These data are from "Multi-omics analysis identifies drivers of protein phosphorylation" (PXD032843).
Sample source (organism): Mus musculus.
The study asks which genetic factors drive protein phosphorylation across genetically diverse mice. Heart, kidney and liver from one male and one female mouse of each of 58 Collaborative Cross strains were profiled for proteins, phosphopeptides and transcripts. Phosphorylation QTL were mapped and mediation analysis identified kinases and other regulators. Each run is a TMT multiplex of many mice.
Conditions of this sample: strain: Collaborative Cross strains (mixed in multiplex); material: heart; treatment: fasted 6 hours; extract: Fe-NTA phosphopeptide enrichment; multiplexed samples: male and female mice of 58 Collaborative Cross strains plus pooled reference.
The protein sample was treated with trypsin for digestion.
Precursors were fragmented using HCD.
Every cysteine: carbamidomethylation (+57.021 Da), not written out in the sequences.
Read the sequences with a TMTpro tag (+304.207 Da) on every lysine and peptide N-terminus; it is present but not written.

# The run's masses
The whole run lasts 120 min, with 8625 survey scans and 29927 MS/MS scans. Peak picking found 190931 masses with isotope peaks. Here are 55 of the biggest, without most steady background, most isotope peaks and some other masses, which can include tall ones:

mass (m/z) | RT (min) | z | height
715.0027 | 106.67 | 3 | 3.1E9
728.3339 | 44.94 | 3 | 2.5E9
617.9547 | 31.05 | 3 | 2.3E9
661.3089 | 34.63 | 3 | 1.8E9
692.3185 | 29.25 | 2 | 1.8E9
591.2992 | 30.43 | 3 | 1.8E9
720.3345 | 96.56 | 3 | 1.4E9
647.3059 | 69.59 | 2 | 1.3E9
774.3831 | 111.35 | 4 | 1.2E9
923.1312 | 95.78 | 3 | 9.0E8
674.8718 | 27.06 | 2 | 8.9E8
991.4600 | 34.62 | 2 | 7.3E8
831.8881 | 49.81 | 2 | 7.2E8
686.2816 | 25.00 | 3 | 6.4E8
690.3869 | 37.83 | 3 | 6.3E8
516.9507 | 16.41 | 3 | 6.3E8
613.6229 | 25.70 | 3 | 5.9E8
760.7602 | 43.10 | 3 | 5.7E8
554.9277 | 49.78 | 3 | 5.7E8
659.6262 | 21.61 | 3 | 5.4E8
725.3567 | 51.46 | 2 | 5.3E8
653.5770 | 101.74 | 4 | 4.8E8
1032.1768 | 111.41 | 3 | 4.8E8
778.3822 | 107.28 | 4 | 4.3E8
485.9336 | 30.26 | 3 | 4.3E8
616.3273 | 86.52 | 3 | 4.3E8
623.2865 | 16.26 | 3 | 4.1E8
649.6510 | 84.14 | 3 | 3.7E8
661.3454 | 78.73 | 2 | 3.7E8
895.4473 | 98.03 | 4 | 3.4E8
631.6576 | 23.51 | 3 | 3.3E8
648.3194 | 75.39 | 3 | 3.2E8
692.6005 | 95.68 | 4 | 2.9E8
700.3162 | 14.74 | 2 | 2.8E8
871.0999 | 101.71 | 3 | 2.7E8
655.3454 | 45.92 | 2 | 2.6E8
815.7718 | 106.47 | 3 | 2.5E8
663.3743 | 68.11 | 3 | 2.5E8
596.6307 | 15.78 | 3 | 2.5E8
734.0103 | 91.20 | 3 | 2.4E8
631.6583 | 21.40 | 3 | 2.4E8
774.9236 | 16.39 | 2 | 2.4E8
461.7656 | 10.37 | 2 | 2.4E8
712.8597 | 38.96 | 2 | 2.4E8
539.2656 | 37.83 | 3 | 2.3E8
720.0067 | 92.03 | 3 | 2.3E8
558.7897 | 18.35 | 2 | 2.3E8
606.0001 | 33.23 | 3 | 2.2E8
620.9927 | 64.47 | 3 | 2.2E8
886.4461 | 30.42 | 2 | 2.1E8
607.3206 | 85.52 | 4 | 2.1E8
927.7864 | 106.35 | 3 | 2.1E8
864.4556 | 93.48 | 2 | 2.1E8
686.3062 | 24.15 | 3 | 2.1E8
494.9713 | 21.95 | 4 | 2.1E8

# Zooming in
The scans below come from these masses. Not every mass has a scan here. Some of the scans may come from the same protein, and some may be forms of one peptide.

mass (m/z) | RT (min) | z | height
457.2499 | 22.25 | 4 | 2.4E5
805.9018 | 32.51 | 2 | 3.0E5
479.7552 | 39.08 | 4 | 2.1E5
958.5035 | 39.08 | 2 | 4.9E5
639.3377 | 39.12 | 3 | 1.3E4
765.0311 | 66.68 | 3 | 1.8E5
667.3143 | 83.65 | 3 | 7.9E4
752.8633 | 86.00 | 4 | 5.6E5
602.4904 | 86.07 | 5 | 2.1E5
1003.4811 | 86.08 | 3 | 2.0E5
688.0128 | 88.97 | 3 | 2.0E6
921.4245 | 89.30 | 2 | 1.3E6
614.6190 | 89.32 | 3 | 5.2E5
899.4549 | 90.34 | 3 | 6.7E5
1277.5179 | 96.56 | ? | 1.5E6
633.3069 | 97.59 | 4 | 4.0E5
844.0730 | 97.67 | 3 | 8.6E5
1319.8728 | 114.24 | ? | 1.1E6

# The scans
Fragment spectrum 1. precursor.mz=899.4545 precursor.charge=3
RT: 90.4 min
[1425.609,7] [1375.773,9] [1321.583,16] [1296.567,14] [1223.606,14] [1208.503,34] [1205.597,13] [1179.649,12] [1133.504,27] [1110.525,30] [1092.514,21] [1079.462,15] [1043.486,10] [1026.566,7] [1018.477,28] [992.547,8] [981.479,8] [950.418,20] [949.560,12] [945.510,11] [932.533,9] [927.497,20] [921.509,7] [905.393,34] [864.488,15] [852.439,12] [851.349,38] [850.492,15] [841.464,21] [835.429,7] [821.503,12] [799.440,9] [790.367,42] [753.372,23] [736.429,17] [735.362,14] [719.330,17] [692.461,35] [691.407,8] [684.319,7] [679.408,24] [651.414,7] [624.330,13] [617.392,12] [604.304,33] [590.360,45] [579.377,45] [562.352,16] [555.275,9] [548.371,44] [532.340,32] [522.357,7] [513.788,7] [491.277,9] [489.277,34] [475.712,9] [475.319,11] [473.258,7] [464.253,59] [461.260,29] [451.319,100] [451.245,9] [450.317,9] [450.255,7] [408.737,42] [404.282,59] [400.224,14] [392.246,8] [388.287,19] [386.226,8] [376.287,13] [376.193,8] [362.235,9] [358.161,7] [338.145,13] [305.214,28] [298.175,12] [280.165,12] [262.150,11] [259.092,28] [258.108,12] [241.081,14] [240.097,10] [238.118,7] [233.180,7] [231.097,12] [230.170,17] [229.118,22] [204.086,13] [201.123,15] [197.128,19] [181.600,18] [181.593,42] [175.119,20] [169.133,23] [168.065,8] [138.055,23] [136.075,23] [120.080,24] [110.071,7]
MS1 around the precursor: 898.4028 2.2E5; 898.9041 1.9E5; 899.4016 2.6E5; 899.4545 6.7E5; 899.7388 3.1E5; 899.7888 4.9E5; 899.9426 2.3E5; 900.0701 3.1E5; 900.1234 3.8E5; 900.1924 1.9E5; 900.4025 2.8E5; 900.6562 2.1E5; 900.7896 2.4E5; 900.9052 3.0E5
Peptide: SS[Phospho]YEVEELPVTEQELQK
Match confidence: 98%
Labelled peaks: 451.319: y1; 579.377: y2; 692.461: y3; 821.503: y4; 949.560: y5; 1179.649: y7; 1375.773: y9; 392.246: b1; 851.349: b4; 950.418: b5; 1079.462: b6; 1208.503: b7; 1321.583: b8; 562.352: y2-NH3; 932.533: y5-NH3; 624.330: b3-H3PO4; 753.372: b4-H3PO4; 852.439: b5-H3PO4; 981.479: b6-H3PO4; 1110.525: b7-H3PO4; 1223.606: b8-H3PO4; 280.165: int(PVT-H2O); 298.175: int(PVT); 358.161: int(EVE); 555.275: int(PVTEQ); 684.319: int(PVTEQE); 136.075: Imm-Y; 305.214: intact tag

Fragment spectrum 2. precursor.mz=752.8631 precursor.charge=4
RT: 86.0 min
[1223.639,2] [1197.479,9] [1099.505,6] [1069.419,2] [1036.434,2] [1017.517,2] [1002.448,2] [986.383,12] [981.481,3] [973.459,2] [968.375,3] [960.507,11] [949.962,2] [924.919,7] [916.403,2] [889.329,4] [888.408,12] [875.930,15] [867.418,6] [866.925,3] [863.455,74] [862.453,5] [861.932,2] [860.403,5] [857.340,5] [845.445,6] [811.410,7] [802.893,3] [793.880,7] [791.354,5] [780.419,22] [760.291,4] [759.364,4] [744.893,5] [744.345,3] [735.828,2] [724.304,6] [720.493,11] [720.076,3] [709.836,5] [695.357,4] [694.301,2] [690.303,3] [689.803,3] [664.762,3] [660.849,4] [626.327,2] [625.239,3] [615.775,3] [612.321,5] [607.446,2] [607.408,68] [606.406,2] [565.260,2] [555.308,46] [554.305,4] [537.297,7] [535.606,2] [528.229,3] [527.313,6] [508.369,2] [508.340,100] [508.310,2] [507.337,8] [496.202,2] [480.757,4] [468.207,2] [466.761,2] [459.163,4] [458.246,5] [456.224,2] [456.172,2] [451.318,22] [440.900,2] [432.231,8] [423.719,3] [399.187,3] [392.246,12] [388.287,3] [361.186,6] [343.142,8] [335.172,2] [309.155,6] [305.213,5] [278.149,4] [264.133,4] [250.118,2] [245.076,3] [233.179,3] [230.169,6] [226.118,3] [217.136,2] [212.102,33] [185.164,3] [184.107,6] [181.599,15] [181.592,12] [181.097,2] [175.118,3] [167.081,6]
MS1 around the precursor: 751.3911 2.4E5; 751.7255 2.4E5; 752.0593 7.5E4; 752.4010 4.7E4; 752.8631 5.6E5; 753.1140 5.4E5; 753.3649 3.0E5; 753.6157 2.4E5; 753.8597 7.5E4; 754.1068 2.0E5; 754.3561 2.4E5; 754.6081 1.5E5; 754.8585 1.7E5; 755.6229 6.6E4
Peptide: SYPQT[Phospho]PPPS[Phospho]PSVDEPNMLVGK
Match confidence: 85%
Labelled peaks: 451.318: y1; 508.340: y2; 607.408: y3; 720.493: y4; 392.246: b1; 555.308: b2; 780.419: b4; 537.297: b2-H2O; 863.455: b5-H3PO4; 960.507: b6-H3PO4; 527.313: a2; 184.107: int(PN-CO); 212.102: int(PN); 226.118: int(PQ); 245.076: int(DE); 343.142: int(PNM); 399.187: int(PSVD); 456.172: int(DEPN); 456.224: int(PNML); 459.163: int(PPPS[Phospho]); 528.229: int(PSVDE); 305.213: intact tag

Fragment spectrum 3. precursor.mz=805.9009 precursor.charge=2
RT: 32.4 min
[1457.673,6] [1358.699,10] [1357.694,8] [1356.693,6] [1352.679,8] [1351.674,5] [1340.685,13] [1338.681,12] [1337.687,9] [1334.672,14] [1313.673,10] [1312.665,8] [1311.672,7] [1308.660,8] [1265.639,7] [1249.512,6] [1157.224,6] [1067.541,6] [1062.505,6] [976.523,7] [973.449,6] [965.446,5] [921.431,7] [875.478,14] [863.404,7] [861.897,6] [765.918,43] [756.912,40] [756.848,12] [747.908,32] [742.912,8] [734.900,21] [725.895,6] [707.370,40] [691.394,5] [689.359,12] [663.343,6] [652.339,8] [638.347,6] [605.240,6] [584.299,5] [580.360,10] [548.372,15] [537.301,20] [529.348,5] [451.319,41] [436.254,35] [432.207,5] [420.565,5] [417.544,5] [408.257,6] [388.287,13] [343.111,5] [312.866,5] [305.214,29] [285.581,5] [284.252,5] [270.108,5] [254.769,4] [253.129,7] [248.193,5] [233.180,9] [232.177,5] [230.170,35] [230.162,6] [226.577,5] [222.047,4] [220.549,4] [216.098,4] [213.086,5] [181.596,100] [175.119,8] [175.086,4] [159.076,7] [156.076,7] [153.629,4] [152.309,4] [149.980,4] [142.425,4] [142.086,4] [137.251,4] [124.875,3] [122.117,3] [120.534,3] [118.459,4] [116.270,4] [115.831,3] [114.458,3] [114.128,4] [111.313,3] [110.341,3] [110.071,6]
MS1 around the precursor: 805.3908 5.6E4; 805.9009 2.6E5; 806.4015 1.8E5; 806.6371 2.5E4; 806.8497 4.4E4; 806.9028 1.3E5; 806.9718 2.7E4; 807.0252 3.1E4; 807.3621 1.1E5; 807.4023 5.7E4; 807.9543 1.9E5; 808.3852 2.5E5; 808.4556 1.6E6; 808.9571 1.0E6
Peptide: MTTT[Phospho]EDPK
Match confidence: 60%
Labelled peaks: 451.319: y1; 548.372: y2; 973.449: y5; 436.254: b1; 537.301: b2; 638.347: b3; 875.478: y5-H3PO4; 976.523: y6-H3PO4; 965.446: b6-H3PO4; 1062.505: b7-H3PO4; 408.257: a1; 756.912: parent-H3PO4++; 305.214: intact tag

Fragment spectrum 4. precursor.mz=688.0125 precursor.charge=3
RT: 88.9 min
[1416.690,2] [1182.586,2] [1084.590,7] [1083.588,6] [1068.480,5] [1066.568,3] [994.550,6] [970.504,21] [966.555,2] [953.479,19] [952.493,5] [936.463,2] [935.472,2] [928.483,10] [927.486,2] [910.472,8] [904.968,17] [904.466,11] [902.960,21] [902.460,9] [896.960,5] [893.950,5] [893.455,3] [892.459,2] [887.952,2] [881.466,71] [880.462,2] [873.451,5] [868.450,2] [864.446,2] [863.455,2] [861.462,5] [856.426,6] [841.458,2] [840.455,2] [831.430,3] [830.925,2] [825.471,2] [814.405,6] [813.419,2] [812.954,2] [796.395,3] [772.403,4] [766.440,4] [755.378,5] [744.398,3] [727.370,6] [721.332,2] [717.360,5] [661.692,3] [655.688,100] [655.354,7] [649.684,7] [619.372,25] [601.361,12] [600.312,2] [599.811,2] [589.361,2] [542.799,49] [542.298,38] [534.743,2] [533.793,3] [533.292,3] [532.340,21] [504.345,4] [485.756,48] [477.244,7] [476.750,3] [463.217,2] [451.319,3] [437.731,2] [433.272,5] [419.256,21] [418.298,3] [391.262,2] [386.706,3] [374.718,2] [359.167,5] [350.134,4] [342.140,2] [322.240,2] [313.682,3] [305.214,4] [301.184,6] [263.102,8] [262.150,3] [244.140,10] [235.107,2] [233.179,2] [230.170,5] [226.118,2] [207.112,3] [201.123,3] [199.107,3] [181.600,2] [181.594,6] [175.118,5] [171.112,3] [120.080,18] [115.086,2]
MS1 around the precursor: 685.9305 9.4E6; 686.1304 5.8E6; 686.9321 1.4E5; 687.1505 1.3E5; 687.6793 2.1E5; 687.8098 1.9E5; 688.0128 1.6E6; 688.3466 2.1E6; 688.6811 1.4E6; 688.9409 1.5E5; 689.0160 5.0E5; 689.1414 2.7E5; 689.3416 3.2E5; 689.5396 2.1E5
Peptide: NLSFDIPTGSLRDS[Phospho]R
Match confidence: 85%
Alternative assignments: NLSFDIPTGS[Phospho]LRDSR (confidence 15%)
Localization is not certain.
Labelled peaks, taking the likeliest candidate: 175.118: y1; 1068.480: y9; 534.743: y9++; 419.256: b1; 532.340: b2; 619.372: b3; 766.440: b4; 881.466: b5; 994.550: b6; 244.140: y2-H3PO4; 359.167: y3-H3PO4; 772.403: y7-H3PO4; 386.706: y7-H3PO4++; 873.451: y8-H3PO4; 970.504: y9-H3PO4; 485.756: y9-H3PO4++; 1083.588: y10-H3PO4; 542.298: y10-H3PO4++; 599.811: y11-H3PO4++; 601.361: b3-H2O; 863.455: b5-H2O; 864.446: b5-NH3; 391.262: a1; 504.345: a2; 966.555: a6; 655.354: parent-H3PO4+++; 171.112: int(PT-CO); 199.107: int(PT); 201.123: int(LS); 207.112: int(SF-CO); 235.107: int(SF); 263.102: int(FD); 350.134: int(SFD); 463.217: int(LSFD); 120.080: Imm-F; 305.214: intact tag; 542.799: y10-H3PO4++ isotope; 600.312: y11-H3PO4++ isotope; 1084.590: y10-H3PO4 isotope

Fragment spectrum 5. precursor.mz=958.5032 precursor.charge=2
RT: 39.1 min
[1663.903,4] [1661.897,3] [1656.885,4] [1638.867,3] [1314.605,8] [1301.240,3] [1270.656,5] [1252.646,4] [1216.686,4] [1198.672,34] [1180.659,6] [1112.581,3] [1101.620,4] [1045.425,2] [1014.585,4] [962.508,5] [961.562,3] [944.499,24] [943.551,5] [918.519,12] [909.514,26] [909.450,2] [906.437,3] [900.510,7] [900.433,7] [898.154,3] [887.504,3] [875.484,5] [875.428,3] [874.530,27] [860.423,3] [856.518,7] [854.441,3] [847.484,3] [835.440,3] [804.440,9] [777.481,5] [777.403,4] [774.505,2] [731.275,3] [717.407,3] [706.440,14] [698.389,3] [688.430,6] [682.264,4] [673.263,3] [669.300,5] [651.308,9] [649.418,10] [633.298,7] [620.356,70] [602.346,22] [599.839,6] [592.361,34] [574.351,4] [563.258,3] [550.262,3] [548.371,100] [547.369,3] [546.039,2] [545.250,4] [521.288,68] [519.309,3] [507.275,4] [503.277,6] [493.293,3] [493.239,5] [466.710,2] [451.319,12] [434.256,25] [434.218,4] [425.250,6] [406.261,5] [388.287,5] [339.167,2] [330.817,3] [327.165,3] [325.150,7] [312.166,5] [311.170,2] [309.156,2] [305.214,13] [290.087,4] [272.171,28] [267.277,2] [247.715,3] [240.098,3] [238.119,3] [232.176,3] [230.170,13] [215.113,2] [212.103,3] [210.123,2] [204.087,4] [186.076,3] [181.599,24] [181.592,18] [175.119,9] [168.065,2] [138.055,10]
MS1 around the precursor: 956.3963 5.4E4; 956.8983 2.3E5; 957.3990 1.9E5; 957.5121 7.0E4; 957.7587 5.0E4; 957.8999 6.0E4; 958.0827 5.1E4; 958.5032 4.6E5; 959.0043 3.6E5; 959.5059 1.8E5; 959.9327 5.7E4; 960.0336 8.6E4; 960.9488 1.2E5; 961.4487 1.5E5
Peptide: ESVPSAS[Phospho]PAGTPK
Match confidence: 99%
Labelled peaks: 451.319: y1; 548.371: y2; 649.418: y3; 706.440: y4; 777.481: y5; 874.530: y6; 434.256: b1; 521.288: b2; 620.356: b3; 717.407: b4; 804.440: b5; 875.484: b6; 688.430: y4-H2O; 856.518: y6-H2O; 943.551: y7-H3PO4; 1014.585: y8-H3PO4; 1101.620: y9-H3PO4; 1198.672: y10-H3PO4; 599.839: y10-H3PO4++; 503.277: b2-H2O; 602.346: b3-H2O; 944.499: b7-H3PO4; 1270.656: b11-H3PO4; 406.261: a1; 493.293: a2; 592.361: a3; 847.484: a6; 909.514: parent-H3PO4++; 327.165: int(PAGT); 305.214: intact tag

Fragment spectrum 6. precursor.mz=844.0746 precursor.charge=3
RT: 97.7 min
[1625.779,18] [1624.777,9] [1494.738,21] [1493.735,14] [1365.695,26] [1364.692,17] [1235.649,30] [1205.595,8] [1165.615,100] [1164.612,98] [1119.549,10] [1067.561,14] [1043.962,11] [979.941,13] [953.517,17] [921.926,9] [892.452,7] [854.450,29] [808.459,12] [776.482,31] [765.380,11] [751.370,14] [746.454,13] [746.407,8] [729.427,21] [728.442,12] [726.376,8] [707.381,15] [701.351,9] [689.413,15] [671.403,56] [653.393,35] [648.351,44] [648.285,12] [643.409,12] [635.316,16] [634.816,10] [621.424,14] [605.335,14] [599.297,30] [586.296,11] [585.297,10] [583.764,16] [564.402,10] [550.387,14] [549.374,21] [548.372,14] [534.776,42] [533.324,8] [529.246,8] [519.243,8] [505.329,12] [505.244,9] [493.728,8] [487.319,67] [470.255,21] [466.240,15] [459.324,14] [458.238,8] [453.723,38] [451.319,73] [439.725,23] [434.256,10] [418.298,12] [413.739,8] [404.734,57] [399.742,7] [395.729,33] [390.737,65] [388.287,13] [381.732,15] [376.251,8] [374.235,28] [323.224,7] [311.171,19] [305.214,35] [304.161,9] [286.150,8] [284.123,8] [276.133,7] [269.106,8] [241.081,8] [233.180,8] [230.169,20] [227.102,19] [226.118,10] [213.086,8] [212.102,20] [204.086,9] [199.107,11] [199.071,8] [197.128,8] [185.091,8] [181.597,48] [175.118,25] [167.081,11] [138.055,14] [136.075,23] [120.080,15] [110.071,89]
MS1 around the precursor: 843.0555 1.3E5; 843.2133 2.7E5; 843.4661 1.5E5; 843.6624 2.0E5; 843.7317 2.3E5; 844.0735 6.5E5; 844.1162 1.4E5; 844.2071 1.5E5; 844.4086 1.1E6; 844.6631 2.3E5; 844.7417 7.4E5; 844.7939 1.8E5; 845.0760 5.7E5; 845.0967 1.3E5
Peptide: S[Phospho]LPSHMEEAPNVFQLYQR
Match confidence: 98%
Labelled peaks: 175.118: y1; 466.240: y3; 707.381: y5; 854.450: y6; 953.517: y7; 1067.561: y8; 1164.612: y9; 1235.649: y10; 1364.692: y11; 1493.735: y12; 1624.777: y13; 585.297: b2; 453.723: b5++; 519.243: b6++; 583.764: b7++; 648.285: b8++; 286.150: y2-NH3; 487.319: b2-H3PO4; 671.403: b4-H3PO4; 751.370: b4-H2O; 808.459: b5-H3PO4; 404.734: b5-H3PO4++; 470.255: b6-H3PO4++; 534.776: b7-H3PO4++; 599.297: b8-H3PO4++; 634.816: b9-H3PO4++; 167.081: int(PS-H2O); 185.091: int(PS); 212.102: int(PN); 269.106: int(HM); 276.133: int(FQ); 311.171: int(PNV); 458.238: int(PNVF); 586.296: int(PNVFQ); 110.071: Imm-H; 120.080: Imm-F; 136.075: Imm-Y; 305.214: intact tag; 1165.615: y9 isotope; 1365.695: y11 isotope; 1494.738: y12 isotope

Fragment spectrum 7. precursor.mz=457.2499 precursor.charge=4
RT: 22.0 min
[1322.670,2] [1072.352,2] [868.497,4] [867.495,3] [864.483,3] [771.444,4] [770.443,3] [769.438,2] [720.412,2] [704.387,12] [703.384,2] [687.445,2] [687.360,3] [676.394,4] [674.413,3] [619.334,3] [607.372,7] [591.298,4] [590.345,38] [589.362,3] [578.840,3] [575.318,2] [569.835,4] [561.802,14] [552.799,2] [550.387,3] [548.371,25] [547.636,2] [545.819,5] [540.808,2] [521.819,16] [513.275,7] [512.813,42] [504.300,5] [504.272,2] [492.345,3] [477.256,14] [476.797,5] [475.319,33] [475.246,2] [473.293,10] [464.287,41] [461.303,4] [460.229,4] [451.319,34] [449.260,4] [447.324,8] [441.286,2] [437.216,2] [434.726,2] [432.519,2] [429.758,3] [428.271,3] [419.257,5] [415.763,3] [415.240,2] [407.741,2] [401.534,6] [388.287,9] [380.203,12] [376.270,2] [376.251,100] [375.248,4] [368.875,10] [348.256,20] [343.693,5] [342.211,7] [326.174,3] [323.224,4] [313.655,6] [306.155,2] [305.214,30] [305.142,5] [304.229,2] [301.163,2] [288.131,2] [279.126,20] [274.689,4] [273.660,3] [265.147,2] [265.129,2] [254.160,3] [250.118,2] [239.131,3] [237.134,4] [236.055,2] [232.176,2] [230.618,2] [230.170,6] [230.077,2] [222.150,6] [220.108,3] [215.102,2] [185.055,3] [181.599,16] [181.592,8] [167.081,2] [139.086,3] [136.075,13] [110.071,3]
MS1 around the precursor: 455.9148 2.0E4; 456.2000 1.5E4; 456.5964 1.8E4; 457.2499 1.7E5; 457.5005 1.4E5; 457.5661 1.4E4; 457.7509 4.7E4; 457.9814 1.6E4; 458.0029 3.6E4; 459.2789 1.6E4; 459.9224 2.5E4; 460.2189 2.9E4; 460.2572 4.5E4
Peptide: AVDNPPRGS[Phospho]PK
Match confidence: 99%
Labelled peaks: 451.319: y1; 548.371: y2; 274.689: y2++; 513.275: y6++; 561.802: y7++; 376.251: b1; 475.319: b2; 590.345: b3; 704.387: b4; 674.413: y4-H3PO4; 415.763: y5-H3PO4++; 464.287: y6-H3PO4++; 504.272: y6-H2O++; 512.813: y7-H3PO4++; 552.799: y7-H2O++; 569.835: y8-H3PO4++; 687.360: b4-NH3; 348.256: a1; 447.324: a2; 676.394: a4; 215.102: int(VD); 230.077: int(DN); 254.160: int(PR); 305.214: intact tag

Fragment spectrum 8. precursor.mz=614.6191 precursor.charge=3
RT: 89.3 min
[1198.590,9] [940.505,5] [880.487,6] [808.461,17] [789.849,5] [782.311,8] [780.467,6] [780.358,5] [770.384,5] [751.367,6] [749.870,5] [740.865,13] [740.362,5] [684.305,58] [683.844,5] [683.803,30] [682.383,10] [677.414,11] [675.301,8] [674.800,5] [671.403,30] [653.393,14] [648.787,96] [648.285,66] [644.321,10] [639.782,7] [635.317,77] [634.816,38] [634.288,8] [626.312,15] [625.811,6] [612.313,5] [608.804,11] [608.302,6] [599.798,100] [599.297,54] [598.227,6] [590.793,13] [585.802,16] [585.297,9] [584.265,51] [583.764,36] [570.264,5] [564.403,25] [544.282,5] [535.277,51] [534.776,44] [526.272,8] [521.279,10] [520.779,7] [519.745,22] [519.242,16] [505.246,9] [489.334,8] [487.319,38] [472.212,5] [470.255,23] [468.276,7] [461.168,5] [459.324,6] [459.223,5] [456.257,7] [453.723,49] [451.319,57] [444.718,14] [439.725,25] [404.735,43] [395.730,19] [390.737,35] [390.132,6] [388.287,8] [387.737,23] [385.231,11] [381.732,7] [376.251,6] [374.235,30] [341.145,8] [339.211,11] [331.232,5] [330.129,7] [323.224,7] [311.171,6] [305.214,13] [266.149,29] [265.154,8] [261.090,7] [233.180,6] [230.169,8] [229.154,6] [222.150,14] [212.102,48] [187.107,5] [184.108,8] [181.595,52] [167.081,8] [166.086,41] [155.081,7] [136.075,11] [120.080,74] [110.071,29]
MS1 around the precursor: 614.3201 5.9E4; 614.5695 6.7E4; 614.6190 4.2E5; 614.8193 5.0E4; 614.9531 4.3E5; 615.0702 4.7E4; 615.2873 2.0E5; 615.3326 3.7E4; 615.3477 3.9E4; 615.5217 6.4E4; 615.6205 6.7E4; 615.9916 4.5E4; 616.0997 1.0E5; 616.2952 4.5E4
Relative to scan 6, the neutral mass is about 688.37 Da lighter. Recurring here: that scan's b2, b5++, b6++, b7++ and b8++. Shifted by that mass: that scan's y6 to 166.086 (y1 here), y7 to 265.154 (y2 here).
Peptide: S[Phospho]LPSHMEEAPNVF
Match confidence: 99%
Labelled peaks: 166.086: y1; 265.154: y2; 472.212: b1; 585.297: b2; 453.723: b5++; 519.242: b6++; 583.764: b7++; 648.285: b8++; 683.803: b9++; 459.223: y4-NH3; 487.319: b2-H3PO4; 671.403: b4-H3PO4; 751.367: b4-H2O; 808.461: b5-H3PO4; 404.735: b5-H3PO4++; 444.718: b5-H2O++; 470.255: b6-H3PO4++; 534.776: b7-H3PO4++; 599.297: b8-H3PO4++; 634.816: b9-H3PO4++; 674.800: b9-H2O++; 740.362: b11-H3PO4++; 311.171: int(PNV); 330.129: int(EEA); 390.132: int(MEE); 461.168: int(MEEA); 110.071: Imm-H; 120.080: Imm-F; 305.214: intact tag; 535.277: b7-H3PO4++ isotope; 584.265: b7++ isotope; 648.787: b8++ isotope

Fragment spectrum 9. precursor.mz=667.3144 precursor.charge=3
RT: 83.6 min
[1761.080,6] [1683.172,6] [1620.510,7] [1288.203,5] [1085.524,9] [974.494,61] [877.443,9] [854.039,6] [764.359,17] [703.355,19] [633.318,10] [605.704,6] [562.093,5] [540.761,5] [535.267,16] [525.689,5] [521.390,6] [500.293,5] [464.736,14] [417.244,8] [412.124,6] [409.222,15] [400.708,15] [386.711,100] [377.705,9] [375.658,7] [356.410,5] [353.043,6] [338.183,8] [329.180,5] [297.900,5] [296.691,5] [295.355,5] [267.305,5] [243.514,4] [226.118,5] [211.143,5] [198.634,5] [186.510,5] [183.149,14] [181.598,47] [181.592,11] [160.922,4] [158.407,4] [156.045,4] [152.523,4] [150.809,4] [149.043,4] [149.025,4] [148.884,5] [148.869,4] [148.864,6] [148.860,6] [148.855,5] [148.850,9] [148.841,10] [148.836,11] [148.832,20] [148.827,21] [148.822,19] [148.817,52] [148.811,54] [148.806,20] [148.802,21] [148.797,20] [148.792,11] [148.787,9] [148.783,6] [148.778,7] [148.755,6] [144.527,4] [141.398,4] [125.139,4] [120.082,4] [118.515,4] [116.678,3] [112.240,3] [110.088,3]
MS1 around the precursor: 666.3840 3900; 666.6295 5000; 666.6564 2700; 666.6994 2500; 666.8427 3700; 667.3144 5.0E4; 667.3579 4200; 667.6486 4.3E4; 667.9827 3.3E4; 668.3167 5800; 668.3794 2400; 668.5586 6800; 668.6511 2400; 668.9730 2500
Peptide: DDVS[Phospho]PQPLMTDLER
Match confidence: 99%
Labelled peaks: 417.244: y3; 633.318: y5; 764.359: y6; 877.443: y7; 974.494: y8; 535.267: b2; 1085.524: y9-NH3; 703.355: b4-H3PO4

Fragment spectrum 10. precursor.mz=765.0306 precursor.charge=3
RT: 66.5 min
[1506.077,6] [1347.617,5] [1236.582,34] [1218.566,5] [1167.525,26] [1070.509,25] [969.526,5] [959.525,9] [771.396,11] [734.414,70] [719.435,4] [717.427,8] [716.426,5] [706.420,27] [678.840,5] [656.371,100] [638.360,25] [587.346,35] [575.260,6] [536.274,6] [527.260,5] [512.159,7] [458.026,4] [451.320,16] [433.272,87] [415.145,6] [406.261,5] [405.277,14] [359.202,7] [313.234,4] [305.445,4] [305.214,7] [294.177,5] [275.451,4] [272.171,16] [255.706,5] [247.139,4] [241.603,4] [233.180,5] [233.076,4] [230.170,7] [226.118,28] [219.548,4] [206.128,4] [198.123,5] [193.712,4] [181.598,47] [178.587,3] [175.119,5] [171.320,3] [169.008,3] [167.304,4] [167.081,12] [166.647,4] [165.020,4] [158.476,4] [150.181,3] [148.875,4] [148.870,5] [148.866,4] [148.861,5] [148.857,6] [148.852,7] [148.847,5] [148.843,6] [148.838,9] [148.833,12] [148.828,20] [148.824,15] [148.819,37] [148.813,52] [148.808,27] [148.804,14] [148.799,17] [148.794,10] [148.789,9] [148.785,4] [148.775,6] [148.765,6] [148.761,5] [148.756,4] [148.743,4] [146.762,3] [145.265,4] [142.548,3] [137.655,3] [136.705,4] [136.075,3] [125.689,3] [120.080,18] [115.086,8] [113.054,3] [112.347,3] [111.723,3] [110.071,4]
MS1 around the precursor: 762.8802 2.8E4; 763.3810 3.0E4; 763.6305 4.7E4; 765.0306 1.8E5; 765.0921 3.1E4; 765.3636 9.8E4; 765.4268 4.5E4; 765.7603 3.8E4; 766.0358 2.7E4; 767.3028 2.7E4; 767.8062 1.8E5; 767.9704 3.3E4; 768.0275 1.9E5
Peptide: QPGFPQPS[Phospho]PSDDPSLSPR
Match confidence: 99%
Labelled peaks: 175.119: y1; 272.171: y2; 359.202: y3; 656.371: y6; 771.396: y7; 1070.509: y10; 433.272: b1; 587.346: b3; 734.414: b4; 959.525: b6; 638.360: y6-H2O; 1236.582: y12-H3PO4; 405.277: a1; 706.420: a4; 198.123: int(PQ-CO); 226.118: int(PQ); 415.145: int(PSDD); 527.260: int(PGFPQ); 120.080: Imm-F; 305.214: intact tag

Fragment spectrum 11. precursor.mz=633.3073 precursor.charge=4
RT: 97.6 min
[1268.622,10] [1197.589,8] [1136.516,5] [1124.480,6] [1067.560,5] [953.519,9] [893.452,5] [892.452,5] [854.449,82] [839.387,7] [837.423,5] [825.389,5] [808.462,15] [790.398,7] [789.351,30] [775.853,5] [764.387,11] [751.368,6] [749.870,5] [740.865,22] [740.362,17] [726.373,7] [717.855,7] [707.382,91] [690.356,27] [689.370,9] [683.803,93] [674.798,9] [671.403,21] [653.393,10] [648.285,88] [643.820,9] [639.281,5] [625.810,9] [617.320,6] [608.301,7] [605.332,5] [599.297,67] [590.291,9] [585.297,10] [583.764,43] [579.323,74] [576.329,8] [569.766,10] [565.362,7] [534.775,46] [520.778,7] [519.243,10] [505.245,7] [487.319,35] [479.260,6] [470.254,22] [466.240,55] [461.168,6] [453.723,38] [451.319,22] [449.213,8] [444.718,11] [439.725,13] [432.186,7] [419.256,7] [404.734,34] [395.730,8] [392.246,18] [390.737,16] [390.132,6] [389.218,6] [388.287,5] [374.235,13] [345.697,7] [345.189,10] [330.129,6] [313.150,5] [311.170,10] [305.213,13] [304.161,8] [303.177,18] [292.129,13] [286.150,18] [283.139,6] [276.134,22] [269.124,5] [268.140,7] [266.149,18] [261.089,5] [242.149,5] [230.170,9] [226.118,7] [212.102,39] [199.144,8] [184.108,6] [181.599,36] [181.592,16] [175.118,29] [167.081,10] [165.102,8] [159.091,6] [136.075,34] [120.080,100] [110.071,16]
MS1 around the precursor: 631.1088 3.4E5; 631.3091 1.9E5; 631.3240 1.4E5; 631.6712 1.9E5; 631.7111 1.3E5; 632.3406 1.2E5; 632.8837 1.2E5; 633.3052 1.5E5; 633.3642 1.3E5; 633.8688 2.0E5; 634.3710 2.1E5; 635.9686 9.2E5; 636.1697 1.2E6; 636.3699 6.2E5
Same neutral mass as scan 6, at another charge and at about the same time. Shared peaks include that scan's b7++, b8++, y1, y3, y5, y6, y7 and y8.
Peptide: S[Phospho]LPSHMEEAPNVFQLYQR
Match confidence: 90%
Alternative assignments: SLPS[Phospho]HMEEAPNVFQLYQR (confidence 10%)
Localization is not certain.
Labelled peaks, taking the likeliest candidate: 175.118: y1; 303.177: y2; 466.240: y3; 579.323: y4; 707.382: y5; 854.449: y6; 953.519: y7; 1067.560: y8; 585.297: b2; 453.723: b5++; 519.243: b6++; 583.764: b7++; 648.285: b8++; 683.803: b9++; 789.351: b11++; 286.150: y2-NH3; 449.213: y3-NH3; 690.356: y5-NH3; 837.423: y6-NH3; 487.319: b2-H3PO4; 671.403: b4-H3PO4; 751.368: b4-H2O; 808.462: b5-H3PO4; 404.734: b5-H3PO4++; 444.718: b5-H2O++; 470.254: b6-H3PO4++; 534.775: b7-H3PO4++; 1197.589: b8-H3PO4; 599.297: b8-H3PO4++; 639.281: b8-H2O++; 1268.622: b9-H3PO4; 674.798: b9-H2O++; 740.362: b11-H3PO4++; 184.108: int(PN-CO); 212.102: int(PN); 242.149: int(QL); 261.089: int(ME); 276.134: int(FQ); 283.139: int(APN); 292.129: int(YQ); 311.170: int(PNV); 330.129: int(EEA); 389.218: int(FQL); 390.132: int(MEE); 461.168: int(MEEA); 110.071: Imm-H; 120.080: Imm-F; 136.075: Imm-Y; 305.213: intact tag; 740.865: b11-H3PO4++ isotope

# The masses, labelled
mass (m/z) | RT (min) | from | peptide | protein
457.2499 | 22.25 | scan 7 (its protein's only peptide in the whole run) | AVDNPPRGS[Phospho]PK | Rpap3 (rests on one peptide)
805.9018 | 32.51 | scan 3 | MTTT[Phospho]EDPK (uncertain) | Vps13d, if the peptide is right
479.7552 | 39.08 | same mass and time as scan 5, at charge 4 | ESVPSAS[Phospho]PAGTPK | Vps13d
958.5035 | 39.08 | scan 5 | ESVPSAS[Phospho]PAGTPK | Vps13d
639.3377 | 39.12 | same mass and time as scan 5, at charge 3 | ESVPSAS[Phospho]PAGTPK | Vps13d
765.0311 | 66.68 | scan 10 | QPGFPQPS[Phospho]PSDDPSLSPR | Ppp1r14a
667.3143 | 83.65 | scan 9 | DDVS[Phospho]PQPLMTDLER | Vps13d
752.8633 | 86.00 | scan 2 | SYPQT[Phospho]PPPS[Phospho]PSVDEPNMLVGK | Vps13d
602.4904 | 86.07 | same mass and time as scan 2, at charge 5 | SYPQT[Phospho]PPPS[Phospho]PSVDEPNMLVGK | Vps13d
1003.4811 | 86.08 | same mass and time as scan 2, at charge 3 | SYPQT[Phospho]PPPS[Phospho]PSVDEPNMLVGK | Vps13d
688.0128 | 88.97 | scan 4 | NLSFDIPTGSLRDS[Phospho]R (site uncertain) | Vps13d
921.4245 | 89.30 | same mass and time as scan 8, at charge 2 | S[Phospho]LPSHMEEAPNVF | Vps13d
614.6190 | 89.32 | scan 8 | S[Phospho]LPSHMEEAPNVF | Vps13d
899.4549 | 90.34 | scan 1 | SS[Phospho]YEVEELPVTEQELQK | Vps13d
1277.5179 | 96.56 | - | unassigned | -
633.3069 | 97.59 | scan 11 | S[Phospho]LPSHMEEAPNVFQLYQR (site uncertain) | Vps13d
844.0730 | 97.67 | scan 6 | S[Phospho]LPSHMEEAPNVFQLYQR | Vps13d
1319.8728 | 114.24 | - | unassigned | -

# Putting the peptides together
- Scans 1, 2, 4, 5, 6, 8, 9 and 11: 7 peptides of Vacuolar protein sorting 13D (Vps13d, B1ART2). These scans cover residues 1026-1040, 1136-1149, 1725-1742, 1758-1778, 2074-2086 and 3803-3819 of its 4390 residues. Scan 3 may belong here too.